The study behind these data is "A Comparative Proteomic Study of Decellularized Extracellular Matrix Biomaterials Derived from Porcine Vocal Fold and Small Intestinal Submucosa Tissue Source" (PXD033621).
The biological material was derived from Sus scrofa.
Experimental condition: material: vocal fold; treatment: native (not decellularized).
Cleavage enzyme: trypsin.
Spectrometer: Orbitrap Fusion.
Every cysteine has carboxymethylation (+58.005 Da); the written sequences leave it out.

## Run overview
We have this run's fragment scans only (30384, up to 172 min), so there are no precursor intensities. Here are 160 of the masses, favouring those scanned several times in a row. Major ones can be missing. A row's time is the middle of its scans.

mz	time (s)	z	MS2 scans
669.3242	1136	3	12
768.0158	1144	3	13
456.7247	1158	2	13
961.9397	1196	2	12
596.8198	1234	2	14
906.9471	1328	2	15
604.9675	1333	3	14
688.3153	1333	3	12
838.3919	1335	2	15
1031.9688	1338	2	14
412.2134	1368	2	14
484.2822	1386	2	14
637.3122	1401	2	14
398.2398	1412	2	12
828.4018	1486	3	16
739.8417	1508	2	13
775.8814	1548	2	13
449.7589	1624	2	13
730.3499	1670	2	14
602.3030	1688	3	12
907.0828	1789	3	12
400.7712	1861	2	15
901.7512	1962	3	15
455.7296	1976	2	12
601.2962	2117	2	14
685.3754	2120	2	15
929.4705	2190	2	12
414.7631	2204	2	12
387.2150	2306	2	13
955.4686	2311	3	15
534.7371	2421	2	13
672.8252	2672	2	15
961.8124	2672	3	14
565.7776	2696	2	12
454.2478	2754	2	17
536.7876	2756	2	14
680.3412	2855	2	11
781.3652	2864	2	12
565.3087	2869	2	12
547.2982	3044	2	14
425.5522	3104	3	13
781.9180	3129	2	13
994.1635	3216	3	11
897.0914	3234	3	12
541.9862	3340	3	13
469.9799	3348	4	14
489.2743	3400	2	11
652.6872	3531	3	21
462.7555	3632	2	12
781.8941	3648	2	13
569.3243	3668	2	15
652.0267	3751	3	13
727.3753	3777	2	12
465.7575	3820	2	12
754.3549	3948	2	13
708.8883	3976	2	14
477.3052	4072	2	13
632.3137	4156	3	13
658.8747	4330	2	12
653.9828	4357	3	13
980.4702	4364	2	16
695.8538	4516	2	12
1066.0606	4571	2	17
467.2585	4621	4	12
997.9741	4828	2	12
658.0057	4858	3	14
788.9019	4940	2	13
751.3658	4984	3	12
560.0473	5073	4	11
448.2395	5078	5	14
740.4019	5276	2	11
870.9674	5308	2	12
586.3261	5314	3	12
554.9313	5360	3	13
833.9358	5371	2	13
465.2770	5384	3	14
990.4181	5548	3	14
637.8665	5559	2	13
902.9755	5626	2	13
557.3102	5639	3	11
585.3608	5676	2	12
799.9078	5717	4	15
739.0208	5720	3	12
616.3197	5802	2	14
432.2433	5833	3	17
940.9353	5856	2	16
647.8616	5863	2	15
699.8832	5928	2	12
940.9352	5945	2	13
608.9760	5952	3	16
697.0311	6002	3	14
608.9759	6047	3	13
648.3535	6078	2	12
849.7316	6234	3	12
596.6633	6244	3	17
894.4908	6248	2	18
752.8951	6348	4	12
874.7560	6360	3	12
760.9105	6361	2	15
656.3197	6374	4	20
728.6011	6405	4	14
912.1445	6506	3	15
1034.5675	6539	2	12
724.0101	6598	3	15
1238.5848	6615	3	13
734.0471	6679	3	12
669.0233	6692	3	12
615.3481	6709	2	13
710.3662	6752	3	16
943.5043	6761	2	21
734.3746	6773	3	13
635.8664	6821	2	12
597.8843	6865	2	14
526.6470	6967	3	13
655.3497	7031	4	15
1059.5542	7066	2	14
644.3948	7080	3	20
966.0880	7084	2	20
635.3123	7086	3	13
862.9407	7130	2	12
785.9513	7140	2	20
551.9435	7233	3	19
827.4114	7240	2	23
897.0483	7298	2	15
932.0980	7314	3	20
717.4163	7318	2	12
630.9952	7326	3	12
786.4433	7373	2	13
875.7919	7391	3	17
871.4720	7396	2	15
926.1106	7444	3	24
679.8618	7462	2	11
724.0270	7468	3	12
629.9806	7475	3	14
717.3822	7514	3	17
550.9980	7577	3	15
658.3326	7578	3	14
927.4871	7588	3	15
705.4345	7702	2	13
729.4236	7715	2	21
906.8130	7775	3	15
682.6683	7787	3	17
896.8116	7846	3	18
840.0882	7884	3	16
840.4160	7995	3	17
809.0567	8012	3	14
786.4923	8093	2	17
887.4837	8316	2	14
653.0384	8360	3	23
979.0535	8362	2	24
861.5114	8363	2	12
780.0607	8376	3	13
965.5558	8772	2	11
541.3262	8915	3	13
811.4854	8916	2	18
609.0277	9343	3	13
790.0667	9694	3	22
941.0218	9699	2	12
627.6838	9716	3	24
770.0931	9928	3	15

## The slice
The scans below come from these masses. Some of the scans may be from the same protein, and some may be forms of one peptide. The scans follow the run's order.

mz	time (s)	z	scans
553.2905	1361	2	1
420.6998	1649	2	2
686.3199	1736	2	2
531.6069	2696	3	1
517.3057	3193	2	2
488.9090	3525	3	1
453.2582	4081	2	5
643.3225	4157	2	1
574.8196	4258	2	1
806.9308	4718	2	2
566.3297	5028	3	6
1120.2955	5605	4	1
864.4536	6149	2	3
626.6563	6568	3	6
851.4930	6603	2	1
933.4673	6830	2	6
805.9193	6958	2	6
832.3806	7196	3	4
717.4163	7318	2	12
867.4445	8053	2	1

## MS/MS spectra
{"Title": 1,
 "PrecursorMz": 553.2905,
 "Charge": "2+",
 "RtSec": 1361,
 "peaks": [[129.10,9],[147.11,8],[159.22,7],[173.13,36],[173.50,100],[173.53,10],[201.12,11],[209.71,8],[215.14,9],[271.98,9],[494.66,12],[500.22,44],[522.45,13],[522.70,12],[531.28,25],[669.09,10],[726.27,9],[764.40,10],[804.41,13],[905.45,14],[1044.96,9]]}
Marked peaks: 173.13 -> a2, 531.28 -> y5, 905.45 -> y9, 804.41 -> y8, 201.12 -> b2, 129.10 -> y1-H2O, 147.11 -> y1
Likeliest peptide: SLTSSVPAESK
P(correct): 90%
Lower-ranked matches: none
Source protein: Calpastatin (CAST, P12675)

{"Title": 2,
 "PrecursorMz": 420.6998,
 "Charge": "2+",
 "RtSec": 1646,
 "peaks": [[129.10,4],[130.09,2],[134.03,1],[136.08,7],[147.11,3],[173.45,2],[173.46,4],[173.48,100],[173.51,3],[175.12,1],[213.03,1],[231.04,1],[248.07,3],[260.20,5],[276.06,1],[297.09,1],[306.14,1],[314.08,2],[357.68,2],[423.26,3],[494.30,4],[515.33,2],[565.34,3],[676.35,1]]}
Marked peaks: 136.08 -> immonium Y, 260.20 -> y2, 129.10 -> y1-H2O, 494.30 -> y4, 565.34 -> y5, 423.26 -> y3, 147.11 -> y1, 248.07 -> a2, 130.09 -> y1-NH3, 276.06 -> b2
Likeliest peptide: NCAAYLK
P(correct): 99%
Lower-ranked matches: none
Source protein: Myosin-11 (A0A480PTG0)

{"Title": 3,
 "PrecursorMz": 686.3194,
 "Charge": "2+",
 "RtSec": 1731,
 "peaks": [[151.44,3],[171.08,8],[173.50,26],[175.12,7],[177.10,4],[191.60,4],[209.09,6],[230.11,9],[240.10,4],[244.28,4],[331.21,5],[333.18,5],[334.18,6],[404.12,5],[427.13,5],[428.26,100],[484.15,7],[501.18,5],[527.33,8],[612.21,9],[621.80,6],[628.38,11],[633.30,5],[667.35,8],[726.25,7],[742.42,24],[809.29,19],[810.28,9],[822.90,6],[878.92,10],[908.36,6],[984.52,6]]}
Marked peaks: 428.26 -> y4, 742.42 -> y7, 628.38 -> y6, 612.21 -> b6-H2O, 527.33 -> y5, 484.15 -> b5-H2O, 726.25 -> b7-H2O, 175.12 -> y1, 984.52 -> y10, 621.80 -> y12^2, 209.09 -> b2-H2O, 501.18 -> internal PCGGQ, 404.12 -> internal CGGQ, 331.21 -> y3, 427.13 -> b4-H2O
Likeliest peptide: EPCGGQNTVPGVR
P(correct): 99%
Lower-ranked matches: none
Source protein: Hyaluronan and proteoglycan link protein 1 (HAPLN1, P10859)

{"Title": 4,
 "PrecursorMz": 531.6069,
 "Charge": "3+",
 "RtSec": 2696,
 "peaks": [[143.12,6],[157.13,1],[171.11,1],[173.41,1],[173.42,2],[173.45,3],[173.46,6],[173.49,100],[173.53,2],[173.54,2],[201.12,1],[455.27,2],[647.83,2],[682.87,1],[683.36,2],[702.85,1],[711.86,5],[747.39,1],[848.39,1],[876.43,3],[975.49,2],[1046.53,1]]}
Marked peaks: 143.12 -> a2, 711.86 -> y13^2, 876.43 -> y7, 975.49 -> y8, 647.83 -> y11^2, 702.85 -> y13-H2O^2, 171.11 -> b2, 1046.53 -> y9
Likeliest peptide: AVGAFTAVDSFDHKK
P(correct): 90%
Lower-ranked matches: none
Source protein: Parvalbumin (PVALB, A0A287ALJ2)

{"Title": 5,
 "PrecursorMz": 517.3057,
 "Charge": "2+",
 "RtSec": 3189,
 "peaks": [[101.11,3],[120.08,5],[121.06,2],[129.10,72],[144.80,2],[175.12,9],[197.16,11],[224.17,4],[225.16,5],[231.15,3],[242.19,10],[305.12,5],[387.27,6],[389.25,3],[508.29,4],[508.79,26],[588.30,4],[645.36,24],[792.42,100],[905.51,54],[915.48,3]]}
Marked peaks: 792.42 -> y6, 905.51 -> y7, 508.79 -> precursor-NH3^2, 645.36 -> y5, 242.19 -> b2, 175.12 -> y1, 387.27 -> y3, 120.08 -> immonium F, 225.16 -> b2-NH3, 224.17 -> b2-H2O, 389.25 -> b3, 101.11 -> a1
Likeliest peptide: KLFEELVR
P(correct): 99%
Lower-ranked matches: none
Source protein: Multifunctional fusion protein (PKM, A0A8D0Y5R0)

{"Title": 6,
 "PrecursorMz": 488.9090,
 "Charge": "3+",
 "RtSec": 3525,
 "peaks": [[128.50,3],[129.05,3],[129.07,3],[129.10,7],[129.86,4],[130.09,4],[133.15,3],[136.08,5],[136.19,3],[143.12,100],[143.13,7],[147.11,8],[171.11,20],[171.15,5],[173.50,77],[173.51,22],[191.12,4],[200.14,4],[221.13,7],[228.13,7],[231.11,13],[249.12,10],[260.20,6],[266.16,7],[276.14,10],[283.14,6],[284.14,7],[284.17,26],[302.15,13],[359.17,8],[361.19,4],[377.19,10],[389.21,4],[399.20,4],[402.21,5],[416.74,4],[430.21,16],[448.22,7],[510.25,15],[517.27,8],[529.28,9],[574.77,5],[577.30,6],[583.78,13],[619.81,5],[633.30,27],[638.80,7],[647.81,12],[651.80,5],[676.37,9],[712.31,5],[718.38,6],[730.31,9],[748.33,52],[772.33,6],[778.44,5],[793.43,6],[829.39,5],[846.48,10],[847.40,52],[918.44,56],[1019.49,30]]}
Compared with scan 4, this peptide measures about 128.09 Da lighter. Recurring here: scan 4's b2. Moved by the same mass, divided by the ion's charge: scan 4's y7 to 748.33 (y6 here), y8 to 847.40 (y7 here), y9 to 918.44 (y8 here), y11^2 to 583.78 (y10^2 here), y13^2 to 647.81 (y12^2 here).
Marked peaks: 143.12 -> a2, 918.44 -> y8, 847.40 -> y7, 748.33 -> y6, 1019.49 -> y9, 633.30 -> y5, 284.17 -> y2, 171.11 -> b2, 510.25 -> y9^2, 231.11 -> internal FT-H2O, 583.78 -> y10^2, 647.81 -> y12^2, 377.19 -> internal GAFT, 276.14 -> internal GAF, 249.12 -> internal FT, 529.28 -> b6-H2O, 147.11 -> y1, 129.10 -> y1-H2O, 266.16 -> y2-H2O, 228.13 -> b3, 221.13 -> internal FT-CO, 638.80 -> y12-H2O^2, 574.77 -> y10-H2O^2, 829.39 -> y7-H2O, 399.20 -> y3, 130.09 -> y1-NH3, 200.14 -> a3, 129.07 -> internal GA
Likeliest peptide: AVGAFTAVDSFDHK
P(correct): 99%
Lower-ranked matches: none
Source protein: Parvalbumin (PVALB, A0A287ALJ2)

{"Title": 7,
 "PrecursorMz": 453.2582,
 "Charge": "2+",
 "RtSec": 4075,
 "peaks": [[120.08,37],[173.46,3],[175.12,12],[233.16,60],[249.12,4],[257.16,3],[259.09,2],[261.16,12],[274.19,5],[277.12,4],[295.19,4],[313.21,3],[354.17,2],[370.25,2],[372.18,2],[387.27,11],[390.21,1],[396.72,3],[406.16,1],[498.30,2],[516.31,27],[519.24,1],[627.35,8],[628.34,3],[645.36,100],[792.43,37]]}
Relative to scan 5, this peptide measures about 128.10 Da lighter. Recurring here: that scan's y1, y3, y5 and y6. Shifted by that mass: that scan's b3 to 261.16 (b2 here).
Marked peaks: 645.36 -> y5, 233.16 -> a2, 120.08 -> immonium F, 792.43 -> y6, 516.31 -> y4, 175.12 -> y1, 261.16 -> b2, 387.27 -> y3, 627.35 -> y5-H2O, 274.19 -> y2, 277.12 -> internal FE, 249.12 -> internal FE-CO, 396.72 -> y6^2, 257.16 -> y2-NH3, 372.18 -> internal EEL, 259.09 -> internal EE, 354.17 -> internal EEL-H2O, 498.30 -> y4-H2O, 370.25 -> y3-NH3, 519.24 -> b4, 406.16 -> internal FEE, 390.21 -> b3
Likeliest peptide: LFEELVR
P(correct): 99%
Lower-ranked matches: none
Source protein: Multifunctional fusion protein (PKM, A0A8D0Y5R0)

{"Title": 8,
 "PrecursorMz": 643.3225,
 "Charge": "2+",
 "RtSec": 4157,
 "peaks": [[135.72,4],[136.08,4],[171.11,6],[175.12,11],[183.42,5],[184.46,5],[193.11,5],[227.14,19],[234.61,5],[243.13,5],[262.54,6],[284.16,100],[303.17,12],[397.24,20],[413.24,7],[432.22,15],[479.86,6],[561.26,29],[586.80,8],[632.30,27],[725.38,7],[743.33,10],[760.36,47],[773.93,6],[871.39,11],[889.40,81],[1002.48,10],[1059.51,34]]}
Marked peaks: 284.16 -> b3, 889.40 -> y7, 760.36 -> y6, 1059.51 -> y9, 561.26 -> y4, 632.30 -> y5, 397.24 -> b4, 227.14 -> b2, 432.22 -> y3, 303.17 -> y2, 175.12 -> y1, 871.39 -> y7-H2O, 1002.48 -> y8, 743.33 -> y6-NH3, 586.80 -> y10^2, 413.24 -> internal LGLE, 725.38 -> b7, 171.11 -> internal LG
Likeliest peptide: (ac)-ALGLEQAEEQR
P(correct): 99%
Lower-ranked matches: none
Source protein: BTB domain-containing protein (A0A8D1K378)

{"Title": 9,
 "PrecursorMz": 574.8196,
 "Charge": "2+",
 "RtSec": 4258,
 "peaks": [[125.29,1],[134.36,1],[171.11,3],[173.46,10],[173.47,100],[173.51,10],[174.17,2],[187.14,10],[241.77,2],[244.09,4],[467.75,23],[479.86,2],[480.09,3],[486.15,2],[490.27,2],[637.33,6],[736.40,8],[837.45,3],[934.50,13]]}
Marked peaks: 467.75 -> y8^2, 934.50 -> y8, 187.14 -> a2, 736.40 -> y6, 637.33 -> y5, 837.45 -> y7, 490.27 -> y4
Likeliest peptide: TLPTVFESVR
P(correct): 99%
Lower-ranked matches: none
Source protein: BTB domain-containing protein (A0A8D1K378)

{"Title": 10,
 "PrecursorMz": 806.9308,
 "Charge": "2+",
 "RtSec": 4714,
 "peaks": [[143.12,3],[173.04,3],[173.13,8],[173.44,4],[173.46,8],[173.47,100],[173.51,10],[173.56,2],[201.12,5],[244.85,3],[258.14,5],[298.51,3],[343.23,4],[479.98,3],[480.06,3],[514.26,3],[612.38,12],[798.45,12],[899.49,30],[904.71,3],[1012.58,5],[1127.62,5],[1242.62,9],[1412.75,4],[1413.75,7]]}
Marked peaks: 899.49 -> y8, 612.38 -> y5, 798.45 -> y7, 1242.62 -> y11, 173.13 -> a2, 1127.62 -> y10, 201.12 -> b2, 258.14 -> b3, 1012.58 -> y9, 1412.75 -> y13
Likeliest peptide: TVGIDDITGEPLVQR
P(correct): 99%
Lower-ranked matches: none
Source protein: GTP:AMP phosphotransferase AK3, mitochondrial (AK3, A0A8D1W4U1)

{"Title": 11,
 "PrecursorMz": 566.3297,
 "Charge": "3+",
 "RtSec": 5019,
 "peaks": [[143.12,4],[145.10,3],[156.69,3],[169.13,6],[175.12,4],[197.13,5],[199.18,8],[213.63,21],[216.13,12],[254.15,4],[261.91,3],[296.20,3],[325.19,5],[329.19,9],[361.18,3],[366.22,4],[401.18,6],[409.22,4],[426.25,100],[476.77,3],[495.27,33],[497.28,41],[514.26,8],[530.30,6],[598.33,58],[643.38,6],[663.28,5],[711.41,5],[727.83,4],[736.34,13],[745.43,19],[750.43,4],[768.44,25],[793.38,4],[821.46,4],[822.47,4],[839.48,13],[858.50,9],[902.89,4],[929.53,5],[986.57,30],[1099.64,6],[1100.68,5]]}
Marked peaks: 426.25 -> y4, 598.33 -> y6, 497.28 -> y5, 986.57 -> b10, 768.44 -> y8, 213.63 -> y4^2, 745.43 -> b7, 839.48 -> y9, 216.13 -> b2, 329.19 -> y3, 858.50 -> b8, 643.38 -> internal PVVSFI, 530.30 -> internal PVVSF, 169.13 -> internal PV-CO, 1099.64 -> b11, 197.13 -> internal PV, 711.41 -> y7, 929.53 -> b9, 750.43 -> y8-H2O, 175.12 -> y1, 822.47 -> y9-H2O M+1, 821.46 -> y9-H2O, 409.22 -> y4-NH3, 296.20 -> internal PVV
Likeliest peptide: SKPVVSFIAGLTAPPGR
P(correct): 99%
Lower-ranked matches: none
Source protein: Succinate--CoA ligase [ADP/GDP-forming] subunit alpha, mitochondrial (SUCLG1, O19069)

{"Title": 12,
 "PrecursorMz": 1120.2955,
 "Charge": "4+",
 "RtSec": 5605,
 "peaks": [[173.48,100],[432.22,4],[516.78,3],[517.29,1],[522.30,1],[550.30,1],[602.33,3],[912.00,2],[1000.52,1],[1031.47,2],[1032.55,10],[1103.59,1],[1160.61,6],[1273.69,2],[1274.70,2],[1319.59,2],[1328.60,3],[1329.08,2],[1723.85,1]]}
Marked peaks: nothing assigned
Likeliest peptide: unassigned

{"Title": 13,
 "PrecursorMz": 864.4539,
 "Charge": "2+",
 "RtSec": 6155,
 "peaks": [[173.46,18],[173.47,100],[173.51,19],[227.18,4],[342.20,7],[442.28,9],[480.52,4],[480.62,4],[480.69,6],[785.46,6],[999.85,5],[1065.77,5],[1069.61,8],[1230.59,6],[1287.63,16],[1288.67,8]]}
Marked peaks: 1287.63 -> y13, 442.28 -> y4, 1069.61 -> y11, 342.20 -> b3, 785.46 -> y7, 1230.59 -> y12, 227.18 -> b2
Likeliest peptide: ILDVGCGGGLLTEPLGR
P(correct): 90%
Lower-ranked matches: none
Source protein: Ubiquinone biosynthesis O-methyltransferase, mitochondrial (COQ3, A0A8D1H6H0)

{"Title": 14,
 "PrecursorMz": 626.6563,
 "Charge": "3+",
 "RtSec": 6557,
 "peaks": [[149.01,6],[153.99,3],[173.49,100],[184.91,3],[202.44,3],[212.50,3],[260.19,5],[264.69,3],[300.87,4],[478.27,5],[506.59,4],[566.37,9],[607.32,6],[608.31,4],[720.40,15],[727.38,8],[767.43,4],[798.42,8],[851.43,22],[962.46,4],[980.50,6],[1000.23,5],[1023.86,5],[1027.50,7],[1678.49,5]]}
Marked peaks: 851.43 -> y7, 720.40 -> y6, 566.37 -> b6, 798.42 -> b8, 727.38 -> b7, 607.32 -> y5, 478.27 -> y4, 260.19 -> y2, 962.46 -> y8-NH3
Likeliest peptide: AGKPVICATQMLESMIK
P(correct): 99%
Lower-ranked matches: none
Source protein: Multifunctional fusion protein (PKM, A0A8D0Y5R0)

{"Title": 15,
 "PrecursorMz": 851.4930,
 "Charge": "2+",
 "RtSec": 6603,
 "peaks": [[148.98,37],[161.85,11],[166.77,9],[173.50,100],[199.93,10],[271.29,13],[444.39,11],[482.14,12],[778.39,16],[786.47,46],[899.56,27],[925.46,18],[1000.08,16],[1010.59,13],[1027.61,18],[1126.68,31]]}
Marked peaks: 786.47 -> y8, 1126.68 -> y11, 899.56 -> y9, 1027.61 -> y10, 1010.59 -> y10-NH3
Likeliest peptide: LAYDIVQLPTGLTGIK
P(correct): 90%
Lower-ranked matches: none
Source protein: Heat shock 70 kDa protein 4 (HSPA4, A0A8D1Y8A4)

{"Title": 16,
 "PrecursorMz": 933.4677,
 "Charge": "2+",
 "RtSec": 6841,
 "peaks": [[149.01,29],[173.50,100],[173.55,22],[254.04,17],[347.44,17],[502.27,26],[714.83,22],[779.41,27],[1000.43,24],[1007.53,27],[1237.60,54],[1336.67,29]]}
Marked peaks: 1237.60 -> y12, 1336.67 -> y13, 1007.53 -> y10, 779.41 -> y8
Likeliest peptide: GPDFLVTEVENGGFLGSK
P(correct): 60%
Lower-ranked matches: anything else (prob. 40%)
Source protein: Multifunctional fusion protein (PKM, A0A8D0Y5R0), if the peptide is right

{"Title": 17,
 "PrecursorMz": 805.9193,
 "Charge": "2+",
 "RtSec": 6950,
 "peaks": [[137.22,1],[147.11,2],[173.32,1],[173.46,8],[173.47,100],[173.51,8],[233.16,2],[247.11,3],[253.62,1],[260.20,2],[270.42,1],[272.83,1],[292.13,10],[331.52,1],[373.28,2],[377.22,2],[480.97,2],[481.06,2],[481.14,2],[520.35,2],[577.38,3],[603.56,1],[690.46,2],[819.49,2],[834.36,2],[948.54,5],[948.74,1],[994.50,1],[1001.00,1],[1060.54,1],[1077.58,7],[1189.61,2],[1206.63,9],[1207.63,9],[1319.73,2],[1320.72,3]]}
Marked peaks: 292.13 -> b3, 1207.63 -> y10 M+1, 1206.63 -> y10, 1077.58 -> y9, 948.54 -> y8, 577.38 -> y5, 819.49 -> y7, 1319.73 -> y11, 260.20 -> y2, 690.46 -> y6, 1189.61 -> y10-NH3, 147.11 -> y1, 373.28 -> y3, 520.35 -> y4, 1060.54 -> y9-NH3
Likeliest peptide: SGFIEEEELGFILK
P(correct): 99%
Lower-ranked matches: none
Source protein: Parvalbumin (PVALB, A0A287ALJ2)

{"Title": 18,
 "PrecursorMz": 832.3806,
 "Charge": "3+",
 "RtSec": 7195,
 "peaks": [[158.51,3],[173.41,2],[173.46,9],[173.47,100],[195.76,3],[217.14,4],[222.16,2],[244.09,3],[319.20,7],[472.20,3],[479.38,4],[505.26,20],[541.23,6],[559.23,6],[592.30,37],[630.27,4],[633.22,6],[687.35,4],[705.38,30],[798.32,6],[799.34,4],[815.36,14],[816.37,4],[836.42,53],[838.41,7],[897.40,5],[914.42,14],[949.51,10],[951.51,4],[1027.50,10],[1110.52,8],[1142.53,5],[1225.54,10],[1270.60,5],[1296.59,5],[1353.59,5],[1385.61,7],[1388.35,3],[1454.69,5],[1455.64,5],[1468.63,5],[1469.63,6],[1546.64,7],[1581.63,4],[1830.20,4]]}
Marked peaks: 836.42 -> y8, 592.30 -> y6, 705.38 -> y7, 505.26 -> y5, 815.36 -> b9, 914.42 -> b10, 1225.54 -> y11, 949.51 -> y9, 1027.50 -> b11, 1110.52 -> y10, 1546.64 -> b16, 1385.61 -> b15, 319.20 -> y3, 1469.63 -> y14 M+1, 798.32 -> b9-NH3, 541.23 -> b6-H2O, 559.23 -> b6, 897.40 -> b10-NH3, 1468.63 -> y14, 1296.59 -> y12, 1353.59 -> y13, 1270.60 -> b14, 1142.53 -> b12, 630.27 -> b7, 244.09 -> internal DGA
Likeliest peptide: AEGSDVANAVLDGADCIMLSGETAK
P(correct): 99%
Lower-ranked matches: none
Source protein: Multifunctional fusion protein (PKM, A0A8D0Y5R0)

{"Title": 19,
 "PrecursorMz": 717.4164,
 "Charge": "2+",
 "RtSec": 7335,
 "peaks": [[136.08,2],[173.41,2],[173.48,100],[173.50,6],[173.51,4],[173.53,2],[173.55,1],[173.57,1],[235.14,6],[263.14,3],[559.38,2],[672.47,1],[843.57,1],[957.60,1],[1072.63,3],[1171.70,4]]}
Marked peaks: 235.14 -> a2, 1171.70 -> y11, 1072.63 -> y10, 263.14 -> b2, 136.08 -> immonium Y, 559.38 -> y5, 957.60 -> y9, 672.47 -> y6
Likeliest peptide: VYVDDGLISLLVK
P(correct): 90%
Lower-ranked matches: none
Source protein: Multifunctional fusion protein (PKM, A0A8D0Y5R0)

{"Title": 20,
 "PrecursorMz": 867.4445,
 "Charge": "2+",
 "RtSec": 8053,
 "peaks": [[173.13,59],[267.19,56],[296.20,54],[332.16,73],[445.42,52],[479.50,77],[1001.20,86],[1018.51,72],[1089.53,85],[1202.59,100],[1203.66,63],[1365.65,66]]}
Marked peaks: 1202.59 -> y10, 1089.53 -> b10, 1018.51 -> b9
Likeliest peptide: VYVAVLEDEAREQGR
P(correct): 60%
Lower-ranked matches: SIPAYLAETLYYAMK (prob. 5%); anything else (prob. 35%)
Another sequence also explains some of the peaks.
Source protein: Protein O-linked-mannose beta-1,2-N-acetylglucosaminyltransferase (POMGNT1, A0A8D0QFD6), if the peptide is right

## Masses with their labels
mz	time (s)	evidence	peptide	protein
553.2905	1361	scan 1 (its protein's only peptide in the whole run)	SLTSSVPAESK	CAST (rests on one peptide)
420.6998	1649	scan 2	NCAAYLK	Myosin-11 (A0A480PTG0)
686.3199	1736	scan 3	EPCGGQNTVPGVR	HAPLN1
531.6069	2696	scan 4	AVGAFTAVDSFDHKK	PVALB
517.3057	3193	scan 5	KLFEELVR	PKM
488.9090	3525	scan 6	AVGAFTAVDSFDHK	PVALB
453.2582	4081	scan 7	LFEELVR	PKM
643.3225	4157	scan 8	(ac)-ALGLEQAEEQR	BTB domain-containing protein (A0A8D1K378)
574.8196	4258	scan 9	TLPTVFESVR	BTB domain-containing protein (A0A8D1K378)
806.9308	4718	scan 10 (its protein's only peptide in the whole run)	TVGIDDITGEPLVQR	AK3 (rests on one peptide)
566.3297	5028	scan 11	SKPVVSFIAGLTAPPGR	SUCLG1
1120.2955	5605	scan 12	unknown	-
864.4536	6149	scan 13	ILDVGCGGGLLTEPLGR	COQ3
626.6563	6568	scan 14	AGKPVICATQMLESMIK	PKM
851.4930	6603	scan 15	LAYDIVQLPTGLTGIK	HSPA4
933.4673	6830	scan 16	GPDFLVTEVENGGFLGSK (uncertain)	PKM, if the peptide is right
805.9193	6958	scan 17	SGFIEEEELGFILK	PVALB
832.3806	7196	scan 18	AEGSDVANAVLDGADCIMLSGETAK	PKM
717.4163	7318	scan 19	VYVDDGLISLLVK	PKM
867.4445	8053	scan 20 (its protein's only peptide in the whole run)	VYVAVLEDEAREQGR (uncertain)	POMGNT1, if the peptide is right (rests on one peptide)

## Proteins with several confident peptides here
- Scans 4, 6 and 17: 3 peptides of Parvalbumin (PVALB, A0A287ALJ2). These scans cover residues 46-60 and 87-100 of its 141 residues.
- Scans 5, 7, 14, 18 and 19: 5 peptides of Multifunctional fusion protein (PKM, A0A8D0Y5R0). These scans cover residues 780-792, 926-942, 949-973 and 999-1006 of its 1137 residues. Scan 16 may belong here too.
- Scans 8 and 9: 2 peptides of BTB domain-containing protein (A0A8D1K378). These scans cover residues 2-12 and 216-225 of its 624 residues.